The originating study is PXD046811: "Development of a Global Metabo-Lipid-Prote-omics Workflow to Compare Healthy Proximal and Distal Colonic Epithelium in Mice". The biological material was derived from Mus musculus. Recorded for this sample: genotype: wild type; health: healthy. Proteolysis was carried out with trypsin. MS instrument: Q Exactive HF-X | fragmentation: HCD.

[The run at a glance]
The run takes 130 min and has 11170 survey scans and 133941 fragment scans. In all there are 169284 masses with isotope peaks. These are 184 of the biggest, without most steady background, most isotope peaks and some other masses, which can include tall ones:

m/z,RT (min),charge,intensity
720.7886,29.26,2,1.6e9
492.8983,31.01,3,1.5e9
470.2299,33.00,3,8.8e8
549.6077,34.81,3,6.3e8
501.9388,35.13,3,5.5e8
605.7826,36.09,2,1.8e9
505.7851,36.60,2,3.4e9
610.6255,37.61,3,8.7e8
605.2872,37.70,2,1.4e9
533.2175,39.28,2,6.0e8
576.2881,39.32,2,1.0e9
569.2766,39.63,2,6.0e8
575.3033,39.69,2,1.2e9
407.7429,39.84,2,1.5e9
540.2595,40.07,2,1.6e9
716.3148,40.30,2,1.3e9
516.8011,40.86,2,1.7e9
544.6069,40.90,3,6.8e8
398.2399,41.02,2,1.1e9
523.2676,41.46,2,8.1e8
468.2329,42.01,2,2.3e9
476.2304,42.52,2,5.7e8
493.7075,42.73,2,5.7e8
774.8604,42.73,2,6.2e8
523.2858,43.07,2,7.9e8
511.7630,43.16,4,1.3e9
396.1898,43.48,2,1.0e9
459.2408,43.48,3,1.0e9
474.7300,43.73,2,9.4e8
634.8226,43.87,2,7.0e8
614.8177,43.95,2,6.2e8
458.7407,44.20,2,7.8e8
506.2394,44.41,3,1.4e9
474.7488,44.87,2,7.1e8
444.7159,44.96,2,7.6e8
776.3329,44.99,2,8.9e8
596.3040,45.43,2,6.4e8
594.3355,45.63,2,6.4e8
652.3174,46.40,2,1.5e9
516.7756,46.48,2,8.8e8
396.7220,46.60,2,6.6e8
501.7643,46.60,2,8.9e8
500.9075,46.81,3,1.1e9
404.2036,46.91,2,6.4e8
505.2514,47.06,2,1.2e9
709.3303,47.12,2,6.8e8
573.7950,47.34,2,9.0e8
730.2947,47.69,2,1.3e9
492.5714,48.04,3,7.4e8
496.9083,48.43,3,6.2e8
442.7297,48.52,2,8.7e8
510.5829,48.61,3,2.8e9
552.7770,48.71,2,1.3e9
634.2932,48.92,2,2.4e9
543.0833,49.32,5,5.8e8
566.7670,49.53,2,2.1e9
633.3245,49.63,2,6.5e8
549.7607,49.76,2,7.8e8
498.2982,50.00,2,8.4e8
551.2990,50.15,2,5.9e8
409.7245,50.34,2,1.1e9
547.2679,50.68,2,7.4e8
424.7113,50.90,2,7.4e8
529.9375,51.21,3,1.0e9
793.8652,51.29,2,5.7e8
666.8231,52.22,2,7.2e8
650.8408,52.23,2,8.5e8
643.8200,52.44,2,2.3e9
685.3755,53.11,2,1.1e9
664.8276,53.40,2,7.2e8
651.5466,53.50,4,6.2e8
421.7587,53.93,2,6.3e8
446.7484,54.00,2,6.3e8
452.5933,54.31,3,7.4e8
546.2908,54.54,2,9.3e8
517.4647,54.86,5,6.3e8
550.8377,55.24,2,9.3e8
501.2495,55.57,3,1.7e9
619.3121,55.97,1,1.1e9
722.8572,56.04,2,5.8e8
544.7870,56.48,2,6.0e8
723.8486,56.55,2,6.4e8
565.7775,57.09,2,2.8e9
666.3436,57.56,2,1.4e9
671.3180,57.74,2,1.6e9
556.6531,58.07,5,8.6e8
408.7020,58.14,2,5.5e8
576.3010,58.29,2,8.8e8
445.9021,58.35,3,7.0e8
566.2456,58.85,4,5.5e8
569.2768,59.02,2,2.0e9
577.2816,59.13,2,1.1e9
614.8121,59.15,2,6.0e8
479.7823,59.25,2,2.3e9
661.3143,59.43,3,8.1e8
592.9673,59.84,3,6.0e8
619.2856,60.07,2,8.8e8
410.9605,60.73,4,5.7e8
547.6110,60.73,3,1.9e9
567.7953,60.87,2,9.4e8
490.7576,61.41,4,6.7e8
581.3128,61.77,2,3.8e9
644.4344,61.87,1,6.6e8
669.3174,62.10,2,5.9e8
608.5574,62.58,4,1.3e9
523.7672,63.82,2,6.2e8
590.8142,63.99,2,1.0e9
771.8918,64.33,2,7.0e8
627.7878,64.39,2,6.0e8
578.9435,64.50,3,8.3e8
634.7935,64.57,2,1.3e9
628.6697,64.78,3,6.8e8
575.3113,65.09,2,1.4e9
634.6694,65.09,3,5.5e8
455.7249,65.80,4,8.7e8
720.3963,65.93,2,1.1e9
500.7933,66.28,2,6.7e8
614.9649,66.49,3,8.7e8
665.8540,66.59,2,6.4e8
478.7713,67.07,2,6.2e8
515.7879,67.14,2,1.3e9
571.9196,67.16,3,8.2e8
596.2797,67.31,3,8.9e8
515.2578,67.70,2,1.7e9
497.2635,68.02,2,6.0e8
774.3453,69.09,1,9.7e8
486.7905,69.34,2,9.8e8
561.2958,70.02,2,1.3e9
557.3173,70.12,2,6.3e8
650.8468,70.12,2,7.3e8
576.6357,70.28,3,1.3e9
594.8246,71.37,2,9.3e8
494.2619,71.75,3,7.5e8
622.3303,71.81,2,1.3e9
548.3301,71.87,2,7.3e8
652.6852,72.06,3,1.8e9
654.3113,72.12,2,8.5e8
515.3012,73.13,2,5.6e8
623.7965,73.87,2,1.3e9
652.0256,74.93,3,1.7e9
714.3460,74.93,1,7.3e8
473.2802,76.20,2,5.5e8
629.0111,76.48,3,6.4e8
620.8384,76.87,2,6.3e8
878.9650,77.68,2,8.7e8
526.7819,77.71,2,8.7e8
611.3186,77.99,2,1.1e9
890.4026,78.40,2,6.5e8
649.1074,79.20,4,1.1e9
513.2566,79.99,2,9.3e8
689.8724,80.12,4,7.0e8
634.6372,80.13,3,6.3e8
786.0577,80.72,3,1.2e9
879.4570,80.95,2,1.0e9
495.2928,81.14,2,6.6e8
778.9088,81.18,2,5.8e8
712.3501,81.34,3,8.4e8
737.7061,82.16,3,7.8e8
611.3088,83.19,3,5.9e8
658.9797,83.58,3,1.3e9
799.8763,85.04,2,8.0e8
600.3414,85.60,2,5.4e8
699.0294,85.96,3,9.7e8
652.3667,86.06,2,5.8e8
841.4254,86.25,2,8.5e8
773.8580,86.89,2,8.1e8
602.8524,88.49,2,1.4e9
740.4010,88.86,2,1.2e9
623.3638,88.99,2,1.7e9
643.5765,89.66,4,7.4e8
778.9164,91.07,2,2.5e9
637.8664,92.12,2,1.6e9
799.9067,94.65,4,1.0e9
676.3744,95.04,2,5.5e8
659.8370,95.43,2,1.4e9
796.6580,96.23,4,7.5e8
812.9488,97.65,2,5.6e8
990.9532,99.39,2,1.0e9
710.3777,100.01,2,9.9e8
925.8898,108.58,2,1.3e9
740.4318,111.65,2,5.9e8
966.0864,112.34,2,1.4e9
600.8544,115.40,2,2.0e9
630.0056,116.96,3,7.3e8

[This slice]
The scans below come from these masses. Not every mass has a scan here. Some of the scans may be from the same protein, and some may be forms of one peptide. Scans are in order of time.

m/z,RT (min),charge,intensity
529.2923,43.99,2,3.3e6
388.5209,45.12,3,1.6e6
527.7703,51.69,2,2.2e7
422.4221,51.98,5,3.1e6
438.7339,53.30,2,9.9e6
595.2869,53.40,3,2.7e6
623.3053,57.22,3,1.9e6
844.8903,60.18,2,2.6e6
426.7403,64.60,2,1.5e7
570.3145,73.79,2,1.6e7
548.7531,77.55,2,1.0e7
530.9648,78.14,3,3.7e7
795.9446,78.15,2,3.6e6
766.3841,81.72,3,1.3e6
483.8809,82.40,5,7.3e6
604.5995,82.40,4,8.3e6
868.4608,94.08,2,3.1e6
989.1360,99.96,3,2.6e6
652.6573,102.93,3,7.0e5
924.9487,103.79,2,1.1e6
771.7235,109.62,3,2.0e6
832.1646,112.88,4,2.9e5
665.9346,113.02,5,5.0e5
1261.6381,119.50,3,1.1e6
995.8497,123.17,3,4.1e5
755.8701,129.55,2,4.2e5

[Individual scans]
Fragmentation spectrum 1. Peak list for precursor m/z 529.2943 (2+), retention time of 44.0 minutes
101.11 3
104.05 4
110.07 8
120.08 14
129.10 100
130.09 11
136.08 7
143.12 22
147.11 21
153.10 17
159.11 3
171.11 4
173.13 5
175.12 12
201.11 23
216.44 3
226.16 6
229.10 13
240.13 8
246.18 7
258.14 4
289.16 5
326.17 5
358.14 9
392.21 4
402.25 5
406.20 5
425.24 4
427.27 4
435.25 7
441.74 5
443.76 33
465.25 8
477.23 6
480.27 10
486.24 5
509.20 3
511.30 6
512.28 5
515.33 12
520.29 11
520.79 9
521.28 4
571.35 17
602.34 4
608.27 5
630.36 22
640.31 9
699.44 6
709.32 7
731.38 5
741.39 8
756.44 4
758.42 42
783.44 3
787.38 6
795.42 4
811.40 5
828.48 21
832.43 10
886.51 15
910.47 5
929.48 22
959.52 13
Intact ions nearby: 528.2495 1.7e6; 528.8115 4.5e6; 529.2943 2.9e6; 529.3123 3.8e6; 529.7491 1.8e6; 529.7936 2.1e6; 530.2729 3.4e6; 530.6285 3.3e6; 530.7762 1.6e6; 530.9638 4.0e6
Matched peaks:
m/z 101.11: a1
m/z 175.12: y1
m/z 226.16: b2
m/z 465.25: y7(2+)
m/z 520.29: precursor-H2O(2+)
m/z 602.34: y4
m/z 731.38: y5
m/z 832.43: y6
m/z 929.48: y7
Possible identities: {"KPTEIQWR": 0.90}
From: Large ribosomal subunit protein uL24m (Mrpl24, Q9CQ06)
Likely co-fragmented peptide: GIKQDLINR (2+), giving b2 171.11, y2 289.16, y3 402.25, b4 427.27, y4 515.33, y5 630.36, y6 758.42, y7 886.51

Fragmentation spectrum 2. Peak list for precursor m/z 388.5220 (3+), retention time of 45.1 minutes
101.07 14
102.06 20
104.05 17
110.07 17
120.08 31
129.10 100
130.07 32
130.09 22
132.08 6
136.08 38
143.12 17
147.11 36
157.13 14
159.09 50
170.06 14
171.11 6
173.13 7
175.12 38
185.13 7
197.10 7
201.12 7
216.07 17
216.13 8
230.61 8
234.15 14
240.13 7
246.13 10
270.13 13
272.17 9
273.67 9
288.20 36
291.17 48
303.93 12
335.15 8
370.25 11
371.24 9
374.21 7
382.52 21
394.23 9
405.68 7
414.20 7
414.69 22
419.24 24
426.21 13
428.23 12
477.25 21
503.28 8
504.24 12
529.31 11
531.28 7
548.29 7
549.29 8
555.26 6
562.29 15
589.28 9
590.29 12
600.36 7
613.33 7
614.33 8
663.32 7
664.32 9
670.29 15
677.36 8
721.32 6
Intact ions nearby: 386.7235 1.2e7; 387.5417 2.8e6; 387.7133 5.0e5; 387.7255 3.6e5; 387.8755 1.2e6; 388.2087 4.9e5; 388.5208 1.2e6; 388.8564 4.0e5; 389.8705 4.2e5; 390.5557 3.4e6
Matched peaks:
m/z 101.07: a1
m/z 102.06: immonium E
m/z 129.10: y1-H2O
m/z 130.09: y1-NH3
m/z 147.11: y1
m/z 159.09: immonium W
m/z 216.13: y2-H2O
m/z 230.61: y4-NH3(2+)
m/z 234.15: y2
m/z 291.17: y3
m/z 335.15: b5-H2O(2+)
m/z 382.52: precursor-H2O(3+)
m/z 426.21: b3-NH3
m/z 477.25: y4
m/z 555.26: b4-NH3
m/z 670.29: b5-NH3
m/z 721.32: y6
Possible identities: {"QWKEDWGSK": 0.99}
From: a variant or close relative of Harmonin (Ush1c, Q9ES64)
Likely co-fragmented peptide: KQLQDEMLR (3+), giving y1 175.12, y2 288.20, b3 370.25, y3 419.24, y4 548.29, b5 613.33, y5 663.32

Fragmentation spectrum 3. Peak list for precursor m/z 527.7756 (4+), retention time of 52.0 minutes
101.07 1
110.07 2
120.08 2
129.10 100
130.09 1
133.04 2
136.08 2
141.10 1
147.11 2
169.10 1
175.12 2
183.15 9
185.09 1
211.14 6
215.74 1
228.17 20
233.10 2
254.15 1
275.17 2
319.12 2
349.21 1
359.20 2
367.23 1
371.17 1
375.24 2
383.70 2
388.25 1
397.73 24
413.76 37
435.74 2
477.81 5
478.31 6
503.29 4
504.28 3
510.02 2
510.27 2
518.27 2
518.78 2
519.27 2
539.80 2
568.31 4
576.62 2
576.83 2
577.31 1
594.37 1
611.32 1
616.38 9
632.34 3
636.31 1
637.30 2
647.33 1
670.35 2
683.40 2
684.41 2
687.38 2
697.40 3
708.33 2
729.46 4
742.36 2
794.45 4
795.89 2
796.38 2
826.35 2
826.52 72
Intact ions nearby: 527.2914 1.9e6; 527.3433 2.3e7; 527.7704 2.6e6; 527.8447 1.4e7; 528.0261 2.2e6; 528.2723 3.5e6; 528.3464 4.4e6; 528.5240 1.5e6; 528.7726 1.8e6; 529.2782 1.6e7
Matched peaks:
m/z 110.07: immonium H
m/z 120.08: immonium F
m/z 136.08: immonium Y
m/z 141.10: a2
m/z 169.10: b2
m/z 175.12: y1
m/z 510.02: y19(4+)
m/z 510.27: y19(4+) 13C
m/z 518.27: y6
m/z 576.62: y16(3+)
m/z 795.89: y15(2+)
Possible identities: {"APVLHFYVRPSGHEGAASGR": 0.90}
From: Phosphoribosylformylglycinamidine synthase (Pfas, Q5SUR0)

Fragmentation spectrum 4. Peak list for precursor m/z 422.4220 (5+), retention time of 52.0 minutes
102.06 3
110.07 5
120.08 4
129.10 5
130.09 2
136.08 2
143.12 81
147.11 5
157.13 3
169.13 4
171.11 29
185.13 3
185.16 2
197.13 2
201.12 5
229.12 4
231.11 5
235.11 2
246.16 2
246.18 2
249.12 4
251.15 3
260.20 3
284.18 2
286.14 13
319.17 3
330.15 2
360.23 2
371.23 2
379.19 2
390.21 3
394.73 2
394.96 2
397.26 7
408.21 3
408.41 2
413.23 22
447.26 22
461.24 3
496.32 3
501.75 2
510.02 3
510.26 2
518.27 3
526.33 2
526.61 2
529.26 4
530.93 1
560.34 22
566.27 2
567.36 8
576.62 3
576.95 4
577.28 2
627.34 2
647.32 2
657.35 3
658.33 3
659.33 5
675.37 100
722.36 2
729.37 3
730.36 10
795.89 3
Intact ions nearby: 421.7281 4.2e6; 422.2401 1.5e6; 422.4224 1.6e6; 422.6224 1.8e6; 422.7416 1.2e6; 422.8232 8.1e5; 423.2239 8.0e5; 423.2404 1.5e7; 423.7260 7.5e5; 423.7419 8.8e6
The same neutral mass as scan 3, in a different charge state and at about the same time. Shared peaks include scan 3's y6, y15(2+) and y16(3+).
Matched peaks:
m/z 102.06: immonium E
m/z 110.07: immonium H
m/z 120.08: immonium F
m/z 136.08: immonium Y
m/z 319.17: y3
m/z 390.21: y4
m/z 408.21: y19(5+)
m/z 408.41: y19(5+) 13C
m/z 461.24: y5
m/z 518.27: y6
m/z 530.93: b14(3+)
m/z 576.62: y16(3+)
m/z 576.95: y16(3+) 13C
m/z 647.32: y7
m/z 722.36: y14(2+)
m/z 795.89: y15(2+)
Possible identities: {"APVLHFYVRPSGHEGAASGR": 0.90}
From: Phosphoribosylformylglycinamidine synthase (Pfas, Q5SUR0)

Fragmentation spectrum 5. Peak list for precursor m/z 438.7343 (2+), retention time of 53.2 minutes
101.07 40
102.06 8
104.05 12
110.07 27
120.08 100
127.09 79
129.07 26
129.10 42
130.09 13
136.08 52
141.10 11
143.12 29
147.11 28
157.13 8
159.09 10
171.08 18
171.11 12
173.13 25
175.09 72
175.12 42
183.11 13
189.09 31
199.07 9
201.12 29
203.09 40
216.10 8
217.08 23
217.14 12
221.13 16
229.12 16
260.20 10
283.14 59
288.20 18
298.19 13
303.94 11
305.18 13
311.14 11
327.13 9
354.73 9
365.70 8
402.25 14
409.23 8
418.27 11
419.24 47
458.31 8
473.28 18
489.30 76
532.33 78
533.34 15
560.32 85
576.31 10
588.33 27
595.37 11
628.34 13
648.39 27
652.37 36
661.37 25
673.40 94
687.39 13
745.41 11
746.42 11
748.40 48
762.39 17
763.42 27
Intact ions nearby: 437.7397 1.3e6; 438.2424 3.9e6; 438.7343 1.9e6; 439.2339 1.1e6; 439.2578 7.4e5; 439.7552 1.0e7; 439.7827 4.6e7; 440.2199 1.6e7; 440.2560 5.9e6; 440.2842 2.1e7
Matched peaks:
m/z 101.07: a2
m/z 102.06: immonium E
m/z 104.05: immonium M
m/z 129.07: b2
m/z 175.12: y1
m/z 216.10: b3
m/z 288.20: y2
m/z 327.13: b4-H2O
m/z 365.70: y6-H2O(2+)
m/z 419.24: y3
m/z 532.33: y4
m/z 661.37: y5
m/z 748.40: y6
Possible identities: {"GASEIMLR": 0.99}
From: Plasma membrane calcium-transporting ATPase 4 (Atp2b4, Q6Q477)

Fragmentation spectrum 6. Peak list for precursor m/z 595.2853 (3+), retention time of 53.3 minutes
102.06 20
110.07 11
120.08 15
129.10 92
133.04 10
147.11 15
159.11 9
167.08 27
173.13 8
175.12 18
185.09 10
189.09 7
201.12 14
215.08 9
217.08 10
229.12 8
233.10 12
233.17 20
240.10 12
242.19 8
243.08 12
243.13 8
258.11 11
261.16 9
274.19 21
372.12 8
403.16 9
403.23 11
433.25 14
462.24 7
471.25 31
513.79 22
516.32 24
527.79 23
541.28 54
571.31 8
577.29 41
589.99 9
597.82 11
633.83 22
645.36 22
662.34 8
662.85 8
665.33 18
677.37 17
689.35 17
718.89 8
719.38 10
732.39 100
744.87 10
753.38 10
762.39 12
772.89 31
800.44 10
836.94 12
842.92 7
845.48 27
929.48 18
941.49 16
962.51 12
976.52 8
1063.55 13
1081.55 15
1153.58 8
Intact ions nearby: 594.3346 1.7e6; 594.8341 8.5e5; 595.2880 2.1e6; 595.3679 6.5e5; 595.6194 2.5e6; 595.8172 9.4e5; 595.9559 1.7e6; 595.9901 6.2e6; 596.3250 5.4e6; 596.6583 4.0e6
Matched peaks:
m/z 102.06: a1
m/z 120.08: immonium F
m/z 129.10: y1-H2O
m/z 147.11: y1
m/z 233.10: a2
m/z 243.08: b2-H2O
m/z 372.12: b3-H2O
m/z 577.29: y9(2+)
m/z 633.83: y10(2+)
m/z 689.35: y11-NH3(2+)
m/z 753.38: y12-H2O(2+)
m/z 762.39: y12(2+)
m/z 1153.58: y9
Possible identities: {"EMEQISEEEEKFKK": 0.90}
From: Harmonin (Ush1c, Q9ES64)
Likely co-fragmented peptide: LKSKHESMISELEVR (3+), giving y1 175.12, b2 242.19, y2 274.19, y3 403.23, y4 516.32, y5 645.36, y6 732.39, y7 845.48, b8 941.49, y8 976.52, y9 1063.55

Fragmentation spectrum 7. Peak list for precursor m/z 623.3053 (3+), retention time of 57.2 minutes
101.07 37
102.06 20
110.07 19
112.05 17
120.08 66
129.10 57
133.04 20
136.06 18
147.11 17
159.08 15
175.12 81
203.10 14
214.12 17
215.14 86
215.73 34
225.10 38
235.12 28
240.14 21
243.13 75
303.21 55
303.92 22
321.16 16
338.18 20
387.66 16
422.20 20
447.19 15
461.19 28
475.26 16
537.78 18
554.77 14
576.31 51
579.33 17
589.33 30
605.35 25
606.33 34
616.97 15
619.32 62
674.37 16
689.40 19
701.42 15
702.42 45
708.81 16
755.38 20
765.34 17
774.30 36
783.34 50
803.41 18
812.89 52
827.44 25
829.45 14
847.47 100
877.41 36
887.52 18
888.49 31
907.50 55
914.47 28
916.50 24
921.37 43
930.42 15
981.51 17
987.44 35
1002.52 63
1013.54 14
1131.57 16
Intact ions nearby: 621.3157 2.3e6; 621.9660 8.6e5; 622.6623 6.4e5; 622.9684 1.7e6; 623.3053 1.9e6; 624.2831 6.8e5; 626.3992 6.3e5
Matched peaks:
m/z 102.06: a1
m/z 120.08: immonium F
m/z 133.04: immonium C(cam)
m/z 175.12: y1
m/z 303.21: y2
m/z 387.66: b6(2+)
m/z 461.19: b7(2+)
m/z 475.26: y4
m/z 576.31: y5
m/z 616.97: precursor-H2O(3+)
m/z 689.40: y6
m/z 774.30: b6
m/z 829.45: y8-H2O
m/z 847.47: y8
m/z 921.37: b7
Possible identities: {"ERC[+57.0215]PAC[+57.0215]FVGTITGDKR at M+1": 0.99}
From: Phosphoribosylformylglycinamidine synthase (Pfas, Q5SUR0)

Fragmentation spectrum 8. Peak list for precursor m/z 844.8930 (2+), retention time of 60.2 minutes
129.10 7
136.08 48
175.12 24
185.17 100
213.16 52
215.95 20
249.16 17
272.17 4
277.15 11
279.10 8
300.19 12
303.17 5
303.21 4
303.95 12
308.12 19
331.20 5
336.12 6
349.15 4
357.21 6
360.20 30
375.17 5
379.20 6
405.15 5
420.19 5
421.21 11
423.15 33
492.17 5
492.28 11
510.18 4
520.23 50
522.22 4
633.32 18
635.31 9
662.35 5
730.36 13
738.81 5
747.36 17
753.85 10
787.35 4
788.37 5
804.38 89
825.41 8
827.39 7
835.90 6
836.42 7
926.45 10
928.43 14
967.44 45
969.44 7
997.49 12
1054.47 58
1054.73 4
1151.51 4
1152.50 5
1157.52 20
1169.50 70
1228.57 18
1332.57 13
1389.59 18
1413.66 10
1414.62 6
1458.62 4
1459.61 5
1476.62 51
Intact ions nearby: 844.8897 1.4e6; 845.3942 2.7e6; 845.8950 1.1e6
Matched peaks:
m/z 136.08: immonium Y
m/z 175.12: y1
m/z 185.17: a2
m/z 213.16: b2
m/z 279.10: internal YD
m/z 300.19: b3
m/z 303.17: y2
m/z 308.12: internal SGY
m/z 336.12: internal GYD
m/z 357.21: b4
m/z 360.20: y3
m/z 423.15: internal SGYD
m/z 520.23: y4
m/z 633.32: y5
m/z 635.31: b6
m/z 738.81: y13(2+)
m/z 747.36: y6
m/z 787.35: y7-NH3
m/z 804.38: y7
m/z 967.44: y8
m/z 1054.47: y9
m/z 1169.50: y10
m/z 1332.57: y11
m/z 1389.59: y12
m/z 1458.62: y13-H2O
m/z 1476.62: y13
Possible identities: {"LVSGYDSYGNIC[+57.0215]GQR": 0.99}
From: Choline transporter-like protein 1 (Slc44a1, Q6X893)

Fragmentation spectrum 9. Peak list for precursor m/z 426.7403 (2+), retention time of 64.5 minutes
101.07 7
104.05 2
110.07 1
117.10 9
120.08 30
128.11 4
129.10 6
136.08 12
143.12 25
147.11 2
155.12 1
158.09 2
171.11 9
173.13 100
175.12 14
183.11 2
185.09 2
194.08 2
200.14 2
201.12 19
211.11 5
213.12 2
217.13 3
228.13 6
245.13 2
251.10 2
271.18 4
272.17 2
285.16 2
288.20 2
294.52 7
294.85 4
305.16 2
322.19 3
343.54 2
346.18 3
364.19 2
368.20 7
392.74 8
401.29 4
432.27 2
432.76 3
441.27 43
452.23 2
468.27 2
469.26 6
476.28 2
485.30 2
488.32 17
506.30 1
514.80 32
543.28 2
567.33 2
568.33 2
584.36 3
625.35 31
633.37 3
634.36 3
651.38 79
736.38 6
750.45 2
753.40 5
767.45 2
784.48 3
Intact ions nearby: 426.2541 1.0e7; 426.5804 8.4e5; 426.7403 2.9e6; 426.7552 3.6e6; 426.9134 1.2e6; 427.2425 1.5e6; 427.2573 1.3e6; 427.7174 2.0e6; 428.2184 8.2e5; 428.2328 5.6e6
Matched peaks:
m/z 101.07: immonium Q
m/z 120.08: immonium F
m/z 158.09: y1-NH3
m/z 175.12: y1
m/z 200.14: a2
m/z 211.11: b2-NH3
m/z 228.13: b2
m/z 285.16: b3
m/z 305.16: y2-NH3
m/z 322.19: y2
m/z 452.23: y3-NH3
m/z 469.26: y3
m/z 568.33: y4
m/z 625.35: y5
m/z 736.38: y6-NH3
m/z 753.40: y6
Possible identities: {"VQGVFFR": 0.99}
From: Acylphosphatase-1 (Acyp1, P56376)

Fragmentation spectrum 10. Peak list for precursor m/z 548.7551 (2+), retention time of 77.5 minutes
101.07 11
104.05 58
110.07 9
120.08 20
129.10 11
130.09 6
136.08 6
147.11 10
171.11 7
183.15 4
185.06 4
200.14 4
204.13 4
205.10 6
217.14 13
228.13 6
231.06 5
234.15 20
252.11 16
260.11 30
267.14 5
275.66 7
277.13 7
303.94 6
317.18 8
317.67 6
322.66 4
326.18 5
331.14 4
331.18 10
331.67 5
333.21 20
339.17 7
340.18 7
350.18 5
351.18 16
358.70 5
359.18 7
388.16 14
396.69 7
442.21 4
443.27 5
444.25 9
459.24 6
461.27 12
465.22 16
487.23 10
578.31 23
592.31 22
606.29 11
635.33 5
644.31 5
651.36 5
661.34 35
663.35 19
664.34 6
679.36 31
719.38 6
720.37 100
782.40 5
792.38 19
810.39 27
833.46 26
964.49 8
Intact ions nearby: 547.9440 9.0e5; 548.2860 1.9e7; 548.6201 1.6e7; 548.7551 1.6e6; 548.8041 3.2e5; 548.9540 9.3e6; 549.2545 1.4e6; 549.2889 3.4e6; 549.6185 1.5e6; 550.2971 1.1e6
Matched peaks:
m/z 120.08: immonium F
m/z 129.10: y1-H2O
m/z 130.09: y1-NH3
m/z 147.11: y1
m/z 204.13: y2
m/z 231.06: b2
m/z 606.29: y5
m/z 719.38: y6
Possible identities: {"DDFLC[+57.0215]LEGK": 0.90}
From: Plasma membrane calcium-transporting ATPase 4 (Atp2b4, Q6Q477)
Likely co-fragmented peptide: GGHVNLTMLGAMQVSK (3+), giving y2 234.15, b3 252.11, y3 333.21, b4 351.18, y4 461.27, b5 465.22, b6 578.31, y5 592.31, y6 663.35, b7 679.36, y7 720.37, b8 810.39, y8 833.46, y9 964.49

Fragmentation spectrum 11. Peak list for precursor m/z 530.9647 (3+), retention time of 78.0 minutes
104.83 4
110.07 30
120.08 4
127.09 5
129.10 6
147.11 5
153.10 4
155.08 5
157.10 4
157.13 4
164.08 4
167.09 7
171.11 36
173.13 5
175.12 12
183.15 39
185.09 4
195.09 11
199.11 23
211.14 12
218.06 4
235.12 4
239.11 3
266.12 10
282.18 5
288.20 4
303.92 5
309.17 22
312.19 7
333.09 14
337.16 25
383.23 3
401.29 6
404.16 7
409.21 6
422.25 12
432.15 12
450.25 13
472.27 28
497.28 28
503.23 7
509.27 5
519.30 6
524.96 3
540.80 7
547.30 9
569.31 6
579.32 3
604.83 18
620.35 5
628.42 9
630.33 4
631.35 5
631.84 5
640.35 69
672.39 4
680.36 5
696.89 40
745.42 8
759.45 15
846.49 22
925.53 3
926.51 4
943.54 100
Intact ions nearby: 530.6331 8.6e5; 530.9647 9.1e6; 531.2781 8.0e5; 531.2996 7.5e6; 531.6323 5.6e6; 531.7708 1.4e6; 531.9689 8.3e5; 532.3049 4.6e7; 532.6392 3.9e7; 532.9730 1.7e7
Matched peaks:
m/z 110.07: immonium H
m/z 157.10: internal PS-CO
m/z 167.09: internal GH-CO
m/z 171.11: a2
m/z 175.12: y1
m/z 183.15: internal PI-CO
m/z 185.09: internal PS
m/z 195.09: internal GH
m/z 199.11: b2
m/z 211.14: internal PI
m/z 235.12: internal HP
m/z 266.12: internal AGH
m/z 282.18: internal PIA
m/z 288.20: y2
m/z 312.19: b3
m/z 337.16: internal AAGH
m/z 383.23: b4
m/z 401.29: y3
m/z 472.27: y8(2+)
m/z 497.28: y14(3+)
m/z 524.96: precursor-H2O(3+)
m/z 540.80: y9(2+)
m/z 547.30: internal PIAAGH
m/z 569.31: y10(2+)
m/z 604.83: y11(2+)
m/z 628.42: y5
m/z 630.33: b7-H2O
m/z 631.35: y12-H2O(2+)
m/z 631.84: y12-NH3(2+)
m/z 640.35: y12(2+)
m/z 696.89: y13(2+)
m/z 745.42: y14(2+)
m/z 759.45: y6
m/z 846.49: y7
m/z 925.53: y8-H2O
m/z 926.51: y8-NH3
m/z 943.54: y8
Possible identities: {"TPIAAGHPSMNLLLR": 0.99}
From: Isocitrate dehydrogenase [NAD] subunit alpha, mitochondrial (Idh3a, Q9D6R2)

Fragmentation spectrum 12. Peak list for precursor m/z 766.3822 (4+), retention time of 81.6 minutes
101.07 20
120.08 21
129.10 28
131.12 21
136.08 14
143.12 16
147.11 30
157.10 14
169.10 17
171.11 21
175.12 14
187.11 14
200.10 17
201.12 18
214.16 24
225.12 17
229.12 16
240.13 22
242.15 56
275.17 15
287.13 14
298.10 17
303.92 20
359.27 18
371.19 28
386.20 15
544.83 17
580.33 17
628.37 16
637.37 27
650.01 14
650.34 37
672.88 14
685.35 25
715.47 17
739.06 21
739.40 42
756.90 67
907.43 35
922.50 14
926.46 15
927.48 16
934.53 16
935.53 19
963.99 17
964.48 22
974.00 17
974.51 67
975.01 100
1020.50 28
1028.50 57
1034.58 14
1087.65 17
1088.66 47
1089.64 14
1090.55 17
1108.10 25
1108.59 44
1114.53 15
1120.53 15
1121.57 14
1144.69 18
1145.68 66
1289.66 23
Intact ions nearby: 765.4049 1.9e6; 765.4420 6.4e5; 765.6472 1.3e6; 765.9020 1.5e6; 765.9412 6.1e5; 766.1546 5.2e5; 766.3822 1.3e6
Matched peaks:
m/z 101.07: immonium Q
m/z 120.08: immonium F
m/z 129.10: y1-H2O
m/z 147.11: y1
m/z 169.10: b2
m/z 242.15: a3
m/z 359.27: y3
m/z 544.83: y10(2+)
m/z 628.37: y12-H2O(2+)
m/z 637.37: y12(2+)
m/z 672.88: y13(2+)
m/z 715.47: y7
m/z 1088.66: y10
m/z 1145.68: y11
m/z 1289.66: y24(2+)
Possible identities: {"APTAGSGQEC[+57.0215]STQEKVSAQGPQ[+0.9840]FVTGVIVK": 0.70, "APTAGSGQEC[+57.0215]STQEKVSAQ[+0.9840]GPQFVTGVIVK": 0.05}
From: La-related protein 7 (Larp7, Q05CL8), if the peptide is right

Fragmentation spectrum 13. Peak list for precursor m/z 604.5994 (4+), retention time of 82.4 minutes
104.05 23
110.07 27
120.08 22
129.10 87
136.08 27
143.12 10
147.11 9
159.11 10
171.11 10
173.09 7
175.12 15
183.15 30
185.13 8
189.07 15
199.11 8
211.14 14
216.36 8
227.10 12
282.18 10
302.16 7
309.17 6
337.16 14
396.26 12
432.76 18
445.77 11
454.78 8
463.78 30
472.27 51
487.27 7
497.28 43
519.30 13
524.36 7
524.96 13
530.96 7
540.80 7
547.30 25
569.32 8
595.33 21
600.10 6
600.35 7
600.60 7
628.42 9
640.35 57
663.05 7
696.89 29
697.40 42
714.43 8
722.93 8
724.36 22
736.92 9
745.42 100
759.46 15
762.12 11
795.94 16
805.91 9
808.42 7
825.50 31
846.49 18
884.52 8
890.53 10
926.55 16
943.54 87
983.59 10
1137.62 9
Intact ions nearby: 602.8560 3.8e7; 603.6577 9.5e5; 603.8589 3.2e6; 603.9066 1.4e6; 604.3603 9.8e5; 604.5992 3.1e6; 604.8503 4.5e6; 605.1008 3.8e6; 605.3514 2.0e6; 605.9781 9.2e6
Against scan 11, the neutral mass is about 824.50 Da heavier. Shared peaks include that scan's y8, y8(2+), y9(2+), y10(2+), y12(2+), y13(2+), y14(2+) and y14(3+).
Matched peaks:
m/z 104.05: immonium M
m/z 110.07: immonium H
m/z 143.12: internal GL-CO
m/z 171.11: internal GL
m/z 175.12: y1
m/z 183.15: internal PL-CO
m/z 185.13: internal IA
m/z 189.07: b2
m/z 199.11: internal TP
m/z 211.14: internal PL
m/z 282.18: internal PIA
m/z 302.16: b3
m/z 337.16: internal AAGH
m/z 396.26: internal LKGP
m/z 454.78: b9-H2O(2+)
m/z 463.78: b9(2+)
m/z 472.27: y8(2+)
m/z 487.27: b5
m/z 497.28: y14(3+)
m/z 530.96: y15(3+)
m/z 540.80: y9(2+)
m/z 547.30: internal PIAAGH
m/z 569.32: y10(2+)
m/z 600.10: precursor-H2O(4+)
m/z 600.35: precursor-H2O(4+) 13C
m/z 628.42: y5
m/z 640.35: y12(2+)
m/z 696.89: y13(2+)
m/z 697.40: b7
m/z 736.92: b15(2+)
m/z 745.42: y14(2+)
m/z 759.46: y6
m/z 762.12: y22(3+)
m/z 795.94: y15(2+)
m/z 825.50: b8
m/z 846.49: y7
m/z 926.55: b9
m/z 943.54: y8
m/z 1137.62: y10
Possible identities: {"MGLKGPLKTPIAAGHPSMNLLLR": 0.99}
From: Isocitrate dehydrogenase [NAD] subunit alpha, mitochondrial (Idh3a, Q9D6R2)

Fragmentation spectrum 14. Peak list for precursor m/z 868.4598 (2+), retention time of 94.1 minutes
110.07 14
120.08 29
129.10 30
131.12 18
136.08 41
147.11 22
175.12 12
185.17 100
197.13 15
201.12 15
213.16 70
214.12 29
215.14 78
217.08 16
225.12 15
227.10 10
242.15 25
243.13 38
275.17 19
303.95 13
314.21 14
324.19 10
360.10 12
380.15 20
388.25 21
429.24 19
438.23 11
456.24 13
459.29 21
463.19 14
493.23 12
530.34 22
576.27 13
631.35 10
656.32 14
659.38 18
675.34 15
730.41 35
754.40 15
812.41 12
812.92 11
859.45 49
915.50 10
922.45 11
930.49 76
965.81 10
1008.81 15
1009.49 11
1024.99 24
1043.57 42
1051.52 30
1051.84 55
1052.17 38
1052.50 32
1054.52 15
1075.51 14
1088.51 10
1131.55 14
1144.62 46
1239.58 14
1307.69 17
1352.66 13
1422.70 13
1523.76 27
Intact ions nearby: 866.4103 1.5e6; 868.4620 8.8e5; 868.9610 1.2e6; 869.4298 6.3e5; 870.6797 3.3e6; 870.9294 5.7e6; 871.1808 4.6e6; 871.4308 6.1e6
Matched peaks:
m/z 129.10: y1-H2O
m/z 136.08: immonium Y
m/z 147.11: y1
m/z 185.17: a2
m/z 197.13: internal TL-H2O
m/z 201.12: internal VT
m/z 213.16: b2
m/z 215.14: internal TL
m/z 217.08: internal TD
m/z 242.15: internal LQ
m/z 275.17: y2
m/z 314.21: b3
m/z 380.15: internal TDY
m/z 388.25: y3
m/z 429.24: b4
m/z 459.29: y4
m/z 493.23: internal DYTL
m/z 530.34: y5
m/z 659.38: y6
m/z 675.34: b6-H2O
m/z 730.41: y7
m/z 859.45: y8
m/z 930.49: y9
m/z 1043.57: y10
m/z 1144.62: y11
m/z 1307.69: y12
m/z 1422.70: y13
m/z 1523.76: y14
Possible identities: {"IVTDYTLAEAEAALQK": 0.99}
From: Harmonin (Ush1c, Q9ES64)

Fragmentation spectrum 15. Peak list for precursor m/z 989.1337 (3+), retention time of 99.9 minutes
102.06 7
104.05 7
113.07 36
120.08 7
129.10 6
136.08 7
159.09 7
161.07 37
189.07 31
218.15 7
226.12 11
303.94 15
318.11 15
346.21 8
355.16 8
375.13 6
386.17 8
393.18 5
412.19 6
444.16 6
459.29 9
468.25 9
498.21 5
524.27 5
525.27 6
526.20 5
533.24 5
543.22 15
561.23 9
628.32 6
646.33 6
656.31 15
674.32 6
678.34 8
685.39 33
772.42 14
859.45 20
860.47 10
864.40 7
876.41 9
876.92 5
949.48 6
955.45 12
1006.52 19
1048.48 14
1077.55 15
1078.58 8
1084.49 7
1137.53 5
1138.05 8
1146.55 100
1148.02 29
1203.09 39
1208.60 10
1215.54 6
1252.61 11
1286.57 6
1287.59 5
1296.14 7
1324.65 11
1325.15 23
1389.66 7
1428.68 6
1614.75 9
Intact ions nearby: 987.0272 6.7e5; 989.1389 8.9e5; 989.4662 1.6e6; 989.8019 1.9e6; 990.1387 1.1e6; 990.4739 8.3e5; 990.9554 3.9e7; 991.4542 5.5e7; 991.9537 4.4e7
Matched peaks:
m/z 102.06: immonium E
m/z 104.05: immonium M
m/z 120.08: immonium F
m/z 129.10: y1-H2O
m/z 136.08: immonium Y
m/z 159.09: immonium W
m/z 161.07: a2
m/z 189.07: b2
m/z 218.15: y2
m/z 318.11: b3
m/z 346.21: y3
m/z 375.13: b4
m/z 393.18: internal AFSS
m/z 444.16: b5-H2O
m/z 459.29: y4
m/z 468.25: internal PELQ
m/z 533.24: a6
m/z 543.22: b6-H2O
m/z 561.23: b6
m/z 646.33: a7
m/z 656.31: b7-H2O
m/z 674.32: b7
m/z 678.34: internal PVWSAH
m/z 685.39: y6
m/z 772.42: y7
m/z 859.45: y8
m/z 876.41: y16(2+)
m/z 955.45: y18(2+)
m/z 1006.52: y9
m/z 1048.48: y19(2+)
m/z 1077.55: y10
m/z 1137.53: y21-H2O(2+)
m/z 1146.55: y21(2+)
m/z 1203.09: y22(2+)
m/z 1208.60: y11
m/z 1252.61: y23(2+)
m/z 1296.14: y24(2+)
m/z 1324.65: y25(2+)
m/z 1325.15: y25(2+) 13C
m/z 1428.68: y13
m/z 1614.75: y15
Possible identities: {"GMEGSVLPVWSAHGEGYMAFSSPELQAK": 0.99}
From: Phosphoribosylformylglycinamidine synthase (Pfas, Q5SUR0)

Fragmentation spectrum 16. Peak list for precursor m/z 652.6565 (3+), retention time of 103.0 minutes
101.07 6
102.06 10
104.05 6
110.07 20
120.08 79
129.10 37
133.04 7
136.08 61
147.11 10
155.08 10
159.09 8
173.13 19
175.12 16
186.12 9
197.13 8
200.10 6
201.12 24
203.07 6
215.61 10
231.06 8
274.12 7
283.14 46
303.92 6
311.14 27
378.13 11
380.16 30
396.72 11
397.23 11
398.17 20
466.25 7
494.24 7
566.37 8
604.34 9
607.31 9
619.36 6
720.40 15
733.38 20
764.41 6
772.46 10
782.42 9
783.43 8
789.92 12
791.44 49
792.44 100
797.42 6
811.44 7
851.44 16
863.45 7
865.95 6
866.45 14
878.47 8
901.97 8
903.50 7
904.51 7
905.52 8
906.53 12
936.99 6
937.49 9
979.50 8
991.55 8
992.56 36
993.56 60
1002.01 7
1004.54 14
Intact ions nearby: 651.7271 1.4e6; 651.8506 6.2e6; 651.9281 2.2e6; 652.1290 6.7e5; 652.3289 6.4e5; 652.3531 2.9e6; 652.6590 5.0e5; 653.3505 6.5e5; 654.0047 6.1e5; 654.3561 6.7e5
Matched peaks:
m/z 102.06: immonium E
m/z 120.08: immonium F
m/z 133.04: immonium C(cam)
m/z 175.12: y1
m/z 203.07: a2
m/z 231.06: b2
m/z 378.13: b3
m/z 733.38: y12(2+)
m/z 789.92: y13(2+)
m/z 863.45: y14(2+)
m/z 878.47: y7
Possible identities: {"DDFLC[+57.0215]LEGKEFNSLIR": 0.90}
From: Plasma membrane calcium-transporting ATPase 4 (Atp2b4, Q6Q477)

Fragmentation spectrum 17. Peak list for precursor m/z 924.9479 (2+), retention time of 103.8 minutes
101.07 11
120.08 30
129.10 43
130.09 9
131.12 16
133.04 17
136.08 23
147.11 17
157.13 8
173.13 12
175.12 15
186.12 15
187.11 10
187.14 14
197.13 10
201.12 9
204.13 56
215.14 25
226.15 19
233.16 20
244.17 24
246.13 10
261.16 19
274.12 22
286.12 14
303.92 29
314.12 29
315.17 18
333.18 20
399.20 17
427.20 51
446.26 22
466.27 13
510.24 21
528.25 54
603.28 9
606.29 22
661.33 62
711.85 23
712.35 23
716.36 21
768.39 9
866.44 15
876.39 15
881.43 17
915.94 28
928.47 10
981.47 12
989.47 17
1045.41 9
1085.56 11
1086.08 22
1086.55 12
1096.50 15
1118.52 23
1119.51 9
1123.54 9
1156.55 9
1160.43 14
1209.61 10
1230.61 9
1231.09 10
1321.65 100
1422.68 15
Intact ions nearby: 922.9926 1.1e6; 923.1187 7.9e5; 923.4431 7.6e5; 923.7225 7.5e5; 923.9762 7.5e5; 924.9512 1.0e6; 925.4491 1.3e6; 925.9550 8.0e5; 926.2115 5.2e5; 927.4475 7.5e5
Relative to scan 10, this peptide measures about 752.39 Da heavier. Shared peaks include scan 10's y1, y2 and y5.
Matched peaks:
m/z 120.08: immonium F
m/z 129.10: y1-H2O
m/z 130.09: y1-NH3
m/z 133.04: immonium C(cam)
m/z 147.11: y1
m/z 186.12: y2-H2O
m/z 187.11: y2-NH3
m/z 187.14: internal LT-CO
m/z 197.13: internal LT-H2O
m/z 204.13: y2
m/z 215.14: internal LT
m/z 226.15: internal PK
m/z 233.16: internal FL-CO
m/z 246.13: internal LC[+57.0215]-CO
m/z 261.16: internal FL
m/z 274.12: internal LC[+57.0215]
m/z 286.12: a3
m/z 314.12: b3
m/z 315.17: y3-H2O
m/z 333.18: y3
m/z 399.20: a4
m/z 427.20: b4
m/z 446.26: y4
m/z 510.24: b5-H2O
m/z 528.25: b5
m/z 603.28: internal PKDDF
m/z 606.29: y5
m/z 661.33: y11(2+)
m/z 711.85: y12(2+)
m/z 712.35: y12(2+) 13C
m/z 716.36: internal PKDDFL
m/z 768.39: y13(2+)
m/z 866.44: y7
m/z 915.94: precursor-H2O(2+)
m/z 981.47: y8
m/z 1096.50: y9
m/z 1321.65: y11
m/z 1422.68: y12
Possible identities: {"C[+39.9949]GILTPKDDFLC[+57.0215]LEGK": 0.70}
From: Plasma membrane calcium-transporting ATPase 4 (Atp2b4, Q6Q477), if the peptide is right

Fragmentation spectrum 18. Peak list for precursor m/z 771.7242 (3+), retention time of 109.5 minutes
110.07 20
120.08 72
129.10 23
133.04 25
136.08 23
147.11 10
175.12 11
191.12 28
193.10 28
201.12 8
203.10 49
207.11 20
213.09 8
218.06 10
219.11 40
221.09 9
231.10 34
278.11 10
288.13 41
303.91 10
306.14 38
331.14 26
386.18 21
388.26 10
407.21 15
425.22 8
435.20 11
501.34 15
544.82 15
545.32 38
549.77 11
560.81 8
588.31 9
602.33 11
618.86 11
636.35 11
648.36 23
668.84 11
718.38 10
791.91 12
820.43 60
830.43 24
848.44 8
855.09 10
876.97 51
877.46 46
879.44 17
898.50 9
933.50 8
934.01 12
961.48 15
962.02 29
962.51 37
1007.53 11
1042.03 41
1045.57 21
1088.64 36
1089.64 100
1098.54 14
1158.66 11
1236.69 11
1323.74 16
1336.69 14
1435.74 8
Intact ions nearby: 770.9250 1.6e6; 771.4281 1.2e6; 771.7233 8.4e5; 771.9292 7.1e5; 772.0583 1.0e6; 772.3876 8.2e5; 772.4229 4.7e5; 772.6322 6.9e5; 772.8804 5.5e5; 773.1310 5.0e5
Matched peaks:
m/z 120.08: immonium F
m/z 133.04: immonium C(cam)
m/z 136.08: immonium Y
m/z 175.12: y1
m/z 203.10: a2
m/z 213.09: b2-H2O
m/z 231.10: b2
m/z 331.14: internal C[+57.0215]GL
m/z 560.81: y9(2+)
m/z 636.35: y5
m/z 668.84: y11(2+)
m/z 718.38: y12(2+)
m/z 791.91: y13(2+)
m/z 820.43: y14(2+)
m/z 876.97: y15(2+)
m/z 879.44: y7
m/z 933.50: y16(2+)
m/z 934.01: y16(2+) 13C
m/z 962.02: y17(2+)
m/z 1007.53: y8
m/z 1042.03: y18(2+)
m/z 1336.69: y11
m/z 1435.74: y12
Possible identities: {"TEC[+57.0215]GLLGFVTDLKQDYQAVR": 0.99}
From: Plasma membrane calcium-transporting ATPase 4 (Atp2b4, Q6Q477)
Likely co-fragmented peptide: TFHIFYYLLAGAK (2+), giving y1 147.11, b3 386.18, y8 898.50, y9 1045.57, y10 1158.66

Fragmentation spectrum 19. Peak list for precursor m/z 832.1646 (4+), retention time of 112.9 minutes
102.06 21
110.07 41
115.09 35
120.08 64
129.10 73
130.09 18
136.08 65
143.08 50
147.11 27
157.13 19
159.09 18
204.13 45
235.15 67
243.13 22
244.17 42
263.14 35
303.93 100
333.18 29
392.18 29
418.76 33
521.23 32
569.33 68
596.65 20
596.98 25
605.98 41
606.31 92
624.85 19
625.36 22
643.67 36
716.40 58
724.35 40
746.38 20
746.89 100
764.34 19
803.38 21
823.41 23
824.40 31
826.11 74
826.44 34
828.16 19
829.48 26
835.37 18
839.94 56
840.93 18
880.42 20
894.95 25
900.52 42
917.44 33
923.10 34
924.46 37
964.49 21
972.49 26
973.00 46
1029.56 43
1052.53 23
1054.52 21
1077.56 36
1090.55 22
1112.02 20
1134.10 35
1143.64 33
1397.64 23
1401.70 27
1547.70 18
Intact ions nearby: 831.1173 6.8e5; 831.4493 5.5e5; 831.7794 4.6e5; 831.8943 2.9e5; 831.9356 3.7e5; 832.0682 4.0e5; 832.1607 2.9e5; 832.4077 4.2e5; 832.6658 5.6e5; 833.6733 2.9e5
Matched peaks:
m/z 102.06: immonium E
m/z 110.07: immonium H
m/z 120.08: immonium F
m/z 129.10: y1-H2O
m/z 130.09: y1-NH3
m/z 147.11: y1
m/z 159.09: immonium W
m/z 204.13: y2
m/z 333.18: y3
m/z 418.76: b7(2+)
m/z 605.98: b15(3+)
m/z 624.85: b11(2+)
m/z 625.36: b11(2+) 13C
m/z 643.67: b16(3+)
m/z 746.89: b13(2+)
m/z 803.38: b20(3+)
m/z 824.40: y14(2+)
m/z 839.94: b14(2+)
m/z 917.44: y15(2+)
m/z 923.10: b23(3+)
m/z 1090.55: y10
m/z 1397.64: y12
Possible identities: {"RRPVVVEPISDEDWHLFC[+57.0215]GDMVEILEGK": 0.90}
From: Large ribosomal subunit protein uL24m (Mrpl24, Q9CQ06)

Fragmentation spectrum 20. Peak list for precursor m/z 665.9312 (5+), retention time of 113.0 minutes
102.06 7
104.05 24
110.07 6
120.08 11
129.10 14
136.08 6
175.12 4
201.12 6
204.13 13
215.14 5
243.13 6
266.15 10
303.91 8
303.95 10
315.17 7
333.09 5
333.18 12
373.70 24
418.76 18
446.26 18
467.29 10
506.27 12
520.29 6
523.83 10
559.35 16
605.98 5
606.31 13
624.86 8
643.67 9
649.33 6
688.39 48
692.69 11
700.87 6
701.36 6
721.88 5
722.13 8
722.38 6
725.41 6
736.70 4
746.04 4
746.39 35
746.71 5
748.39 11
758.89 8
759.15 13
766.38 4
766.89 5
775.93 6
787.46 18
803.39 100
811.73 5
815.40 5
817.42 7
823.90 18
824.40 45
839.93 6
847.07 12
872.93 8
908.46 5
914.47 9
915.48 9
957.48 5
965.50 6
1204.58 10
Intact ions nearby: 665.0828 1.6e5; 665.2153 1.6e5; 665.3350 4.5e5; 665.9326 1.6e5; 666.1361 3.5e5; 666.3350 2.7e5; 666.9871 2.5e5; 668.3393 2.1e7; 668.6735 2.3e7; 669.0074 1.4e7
The same neutral mass as scan 19, at another charge and at about the same time. Shared peaks include that scan's b11(2+), b14(2+), b15(3+), b16(3+), b20(3+), y2, y3 and y14(2+).
Matched peaks:
m/z 102.06: immonium E
m/z 104.05: immonium M
m/z 110.07: immonium H
m/z 120.08: immonium F
m/z 129.10: y1-H2O
m/z 201.12: internal IS
m/z 204.13: y2
m/z 215.14: internal EI-CO
m/z 243.13: internal EI
m/z 315.17: y3-H2O
m/z 333.09: internal C[+57.0215]GD
m/z 333.18: y3
m/z 418.76: b7(2+)
m/z 446.26: y4
m/z 467.29: b8(2+)
m/z 523.83: b9(2+)
m/z 559.35: y5
m/z 605.98: b15(3+)
m/z 624.86: b11(2+)
m/z 643.67: b16(3+)
m/z 688.39: y6
m/z 692.69: b17(3+)
m/z 746.04: b18(3+)
m/z 787.46: y7
m/z 803.39: b20(3+)
m/z 815.40: y14-H2O(2+)
m/z 824.40: y14(2+)
m/z 839.93: b14(2+)
m/z 847.07: b21(3+)
m/z 908.46: b15(2+)
m/z 1204.58: b20(2+)
Possible identities: {"RRPVVVEPISDEDWHLFC[+57.0215]GDMVEILEGK": 0.99}
From: Large ribosomal subunit protein uL24m (Mrpl24, Q9CQ06)

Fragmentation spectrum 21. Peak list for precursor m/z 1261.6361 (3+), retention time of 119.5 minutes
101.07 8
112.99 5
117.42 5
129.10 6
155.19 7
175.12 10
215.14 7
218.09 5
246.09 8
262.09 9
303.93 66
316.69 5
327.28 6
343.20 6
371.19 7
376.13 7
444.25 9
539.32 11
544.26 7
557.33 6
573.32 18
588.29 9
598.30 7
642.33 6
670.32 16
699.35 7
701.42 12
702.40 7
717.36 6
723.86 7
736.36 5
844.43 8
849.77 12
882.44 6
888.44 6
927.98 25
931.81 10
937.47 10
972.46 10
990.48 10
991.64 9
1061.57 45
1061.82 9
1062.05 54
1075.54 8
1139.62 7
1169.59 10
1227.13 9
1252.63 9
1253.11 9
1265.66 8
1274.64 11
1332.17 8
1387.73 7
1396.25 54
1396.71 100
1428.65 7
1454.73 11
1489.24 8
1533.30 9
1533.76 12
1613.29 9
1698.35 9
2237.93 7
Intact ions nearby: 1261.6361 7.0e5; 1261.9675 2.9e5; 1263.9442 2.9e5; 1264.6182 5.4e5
Matched peaks:
m/z 101.07: immonium Q
m/z 175.12: y1
m/z 215.14: b2
m/z 343.20: b3
m/z 371.19: internal GALE
m/z 444.25: b4
m/z 539.32: b5-H2O
m/z 557.33: b5
m/z 573.32: y5
m/z 699.35: b6-H2O
m/z 701.42: y6
m/z 717.36: b6
m/z 927.98: y18(2+)
m/z 972.46: b8-H2O
m/z 990.48: b8
m/z 1061.57: y21(2+)
m/z 1075.54: y10
m/z 1139.62: y23(2+)
m/z 1396.71: y29(2+)
m/z 1613.29: y32(2+)
Possible identities: {"TLQTLC[+57.0215]SWPGGQ[+0.9840]SSGVPGLPALQGALEAMGDKPPGFR at M+1": 0.65, "TLQTLC[+57.0215]SWPGGQSSGVPGLPALQGALEAMGDKPPGFR at M+2": 0.20}
From: Ufm1-specific protease 1 (Ufsp1, Q9CZP0)

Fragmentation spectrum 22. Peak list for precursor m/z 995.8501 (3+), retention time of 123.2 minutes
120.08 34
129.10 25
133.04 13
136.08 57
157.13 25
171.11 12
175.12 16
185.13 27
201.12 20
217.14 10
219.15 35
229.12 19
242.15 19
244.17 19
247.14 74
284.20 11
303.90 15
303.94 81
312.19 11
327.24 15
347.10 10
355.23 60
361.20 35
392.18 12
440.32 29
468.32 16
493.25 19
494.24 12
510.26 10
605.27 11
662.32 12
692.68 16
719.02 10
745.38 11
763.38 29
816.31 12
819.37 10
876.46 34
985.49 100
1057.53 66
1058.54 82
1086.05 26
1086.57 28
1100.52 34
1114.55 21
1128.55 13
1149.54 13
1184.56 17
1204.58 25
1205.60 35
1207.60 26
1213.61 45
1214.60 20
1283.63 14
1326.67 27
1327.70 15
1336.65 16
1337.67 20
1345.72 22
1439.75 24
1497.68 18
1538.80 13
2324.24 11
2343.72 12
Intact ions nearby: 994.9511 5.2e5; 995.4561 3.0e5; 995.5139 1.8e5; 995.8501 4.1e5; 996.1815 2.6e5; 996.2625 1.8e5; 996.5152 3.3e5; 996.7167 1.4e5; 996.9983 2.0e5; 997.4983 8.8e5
Matched peaks:
m/z 129.10: y1-H2O
m/z 133.04: immonium C(cam)
m/z 136.08: immonium Y
m/z 157.13: a2
m/z 185.13: b2
m/z 244.17: y2
m/z 284.20: internal LLG
m/z 327.24: a4
m/z 347.10: internal C[+57.0215]EG
m/z 355.23: b4
m/z 440.32: a5
m/z 468.32: b5
m/z 493.25: y8(2+)
m/z 985.49: y8
m/z 1086.05: y19(2+)
m/z 1100.52: y9
m/z 1114.55: y20(2+)
m/z 1184.56: b12
m/z 1213.61: y10
m/z 1283.63: b13
m/z 1326.67: y11
m/z 1439.75: y12
Possible identities: {"ALLGIC[+57.0215]EGPGSEVYVLILDPHYWGTPK at M+1": 0.98}
From: Ufm1-specific protease 1 (Ufsp1, Q9CZP0)

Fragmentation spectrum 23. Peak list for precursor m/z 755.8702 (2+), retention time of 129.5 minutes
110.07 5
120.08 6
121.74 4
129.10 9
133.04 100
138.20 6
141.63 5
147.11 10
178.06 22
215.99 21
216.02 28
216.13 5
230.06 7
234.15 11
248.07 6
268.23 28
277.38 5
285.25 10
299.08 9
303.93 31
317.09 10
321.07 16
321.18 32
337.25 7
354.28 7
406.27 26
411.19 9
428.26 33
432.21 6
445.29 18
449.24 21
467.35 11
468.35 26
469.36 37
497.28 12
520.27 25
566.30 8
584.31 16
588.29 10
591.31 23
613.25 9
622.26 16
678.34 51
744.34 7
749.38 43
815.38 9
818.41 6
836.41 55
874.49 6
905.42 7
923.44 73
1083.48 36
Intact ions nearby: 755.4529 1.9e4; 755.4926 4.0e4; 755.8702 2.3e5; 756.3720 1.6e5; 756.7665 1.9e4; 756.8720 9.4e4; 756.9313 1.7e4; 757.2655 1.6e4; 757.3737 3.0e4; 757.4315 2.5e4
Matched peaks:
m/z 129.10: y1-H2O
m/z 133.04: immonium C(cam)
m/z 147.11: y1
m/z 216.13: y2-H2O
m/z 230.06: internal C[+57.0215]S-H2O
m/z 234.15: y2
m/z 248.07: internal C[+57.0215]S
m/z 268.23: b1
m/z 321.07: internal C[+57.0215]C[+57.0215]
m/z 321.18: y3
m/z 428.26: b2
m/z 432.21: y4-NH3
m/z 449.24: y4
m/z 520.27: y5
m/z 588.29: b3
m/z 591.31: y6
m/z 613.25: y12-H2O(2+)
m/z 622.26: y12(2+)
m/z 678.34: y7
m/z 744.34: b5-H2O
m/z 749.38: y8
m/z 815.38: b6-H2O
m/z 818.41: y9-H2O
m/z 836.41: y9
m/z 905.42: y10-H2O
m/z 923.44: y10
m/z 1083.48: y11
Possible identities: {"[+210.1984]-GC[+57.0215]C[+57.0215]SSASAAQSSK": 0.90}
From: Choline transporter-like protein 1 (Slc44a1, Q6X893)

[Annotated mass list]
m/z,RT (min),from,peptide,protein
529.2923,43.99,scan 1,KPTEIQWR,Mrpl24
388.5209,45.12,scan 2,QWKEDWGSK,a variant or close relative of Ush1c
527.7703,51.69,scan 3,APVLHFYVRPSGHEGAASGR,Pfas
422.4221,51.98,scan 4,APVLHFYVRPSGHEGAASGR,Pfas
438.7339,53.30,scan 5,GASEIMLR,Atp2b4
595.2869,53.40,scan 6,EMEQISEEEEKFKK,Ush1c
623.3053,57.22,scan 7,ERC[+57.0215]PAC[+57.0215]FVGTITGDKR at M+1,Pfas
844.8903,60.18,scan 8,LVSGYDSYGNIC[+57.0215]GQR,Slc44a1
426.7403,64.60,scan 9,VQGVFFR,Acyp1
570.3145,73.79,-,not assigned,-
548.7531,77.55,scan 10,DDFLC[+57.0215]LEGK,Atp2b4
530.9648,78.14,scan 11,TPIAAGHPSMNLLLR,Idh3a
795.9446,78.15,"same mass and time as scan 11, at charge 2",TPIAAGHPSMNLLLR,Idh3a
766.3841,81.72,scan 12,APTAGSGQEC[+57.0215]STQEKVSAQGPQ[+0.9840]FVTGVIVK (uncertain),"Larp7, if the peptide is right"
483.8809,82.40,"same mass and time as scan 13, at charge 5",MGLKGPLKTPIAAGHPSMNLLLR,Idh3a
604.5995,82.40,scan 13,MGLKGPLKTPIAAGHPSMNLLLR,Idh3a
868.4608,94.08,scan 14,IVTDYTLAEAEAALQK,Ush1c
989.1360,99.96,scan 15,GMEGSVLPVWSAHGEGYMAFSSPELQAK,Pfas
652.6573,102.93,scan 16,DDFLC[+57.0215]LEGKEFNSLIR,Atp2b4
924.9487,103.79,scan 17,C[+39.9949]GILTPKDDFLC[+57.0215]LEGK (uncertain),"Atp2b4, if the peptide is right"
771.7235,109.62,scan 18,TEC[+57.0215]GLLGFVTDLKQDYQAVR,Atp2b4
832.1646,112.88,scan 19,RRPVVVEPISDEDWHLFC[+57.0215]GDMVEILEGK,Mrpl24
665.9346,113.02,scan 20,RRPVVVEPISDEDWHLFC[+57.0215]GDMVEILEGK,Mrpl24
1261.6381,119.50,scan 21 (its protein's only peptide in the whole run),TLQTLC[+57.0215]SWPGGQ[+0.9840]SSGVPGLPALQGALEAMGDKPPGFR at M+1 (uncertain),Ufsp1 (rests on one peptide)
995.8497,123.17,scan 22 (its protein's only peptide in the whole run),ALLGIC[+57.0215]EGPGSEVYVLILDPHYWGTPK at M+1,Ufsp1 (rests on one peptide)
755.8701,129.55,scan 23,[+210.1984]-GC[+57.0215]C[+57.0215]SSASAAQSSK,Slc44a1

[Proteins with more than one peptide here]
- Scans 1, 19 and 20: 2 peptides of Large ribosomal subunit protein uL24m (Mrpl24, Q9CQ06). These scans cover residues 41-68 and 129-136 of its 216 residues.
- Scans 2, 6 and 14: 3 peptides of Harmonin (Ush1c, Q9ES64) or of its close relatives.
- Scans 3, 4, 7 and 15: 3 peptides of Phosphoribosylformylglycinamidine synthase (Pfas, Q5SUR0). These scans cover residues 2-21, 582-597 and 1220-1247 of its 1337 residues.
- Scans 5, 10, 16 and 18: 4 peptides of Plasma membrane calcium-transporting ATPase 4 (Atp2b4, Q6Q477). These scans cover residues 536-555, 593-600 and 718-733 of its 1205 residues. Scan 17 may belong here too.
- Scans 8 and 23: 2 peptides of Choline transporter-like protein 1 (Slc44a1, Q6X893). These scans cover residues 2-14 and 57-71 of its 653 residues.
- Scans 11 and 13: 2 peptides of Isocitrate dehydrogenase [NAD] subunit alpha, mitochondrial (Idh3a, Q9D6R2). These scans cover residues 93-115 of its 366 residues.
- Scans 21 and 22: 2 peptides of Ufm1-specific protease 1 (Ufsp1, Q9CZP0). These scans cover residues 57-93 and 157-183 of its 217 residues.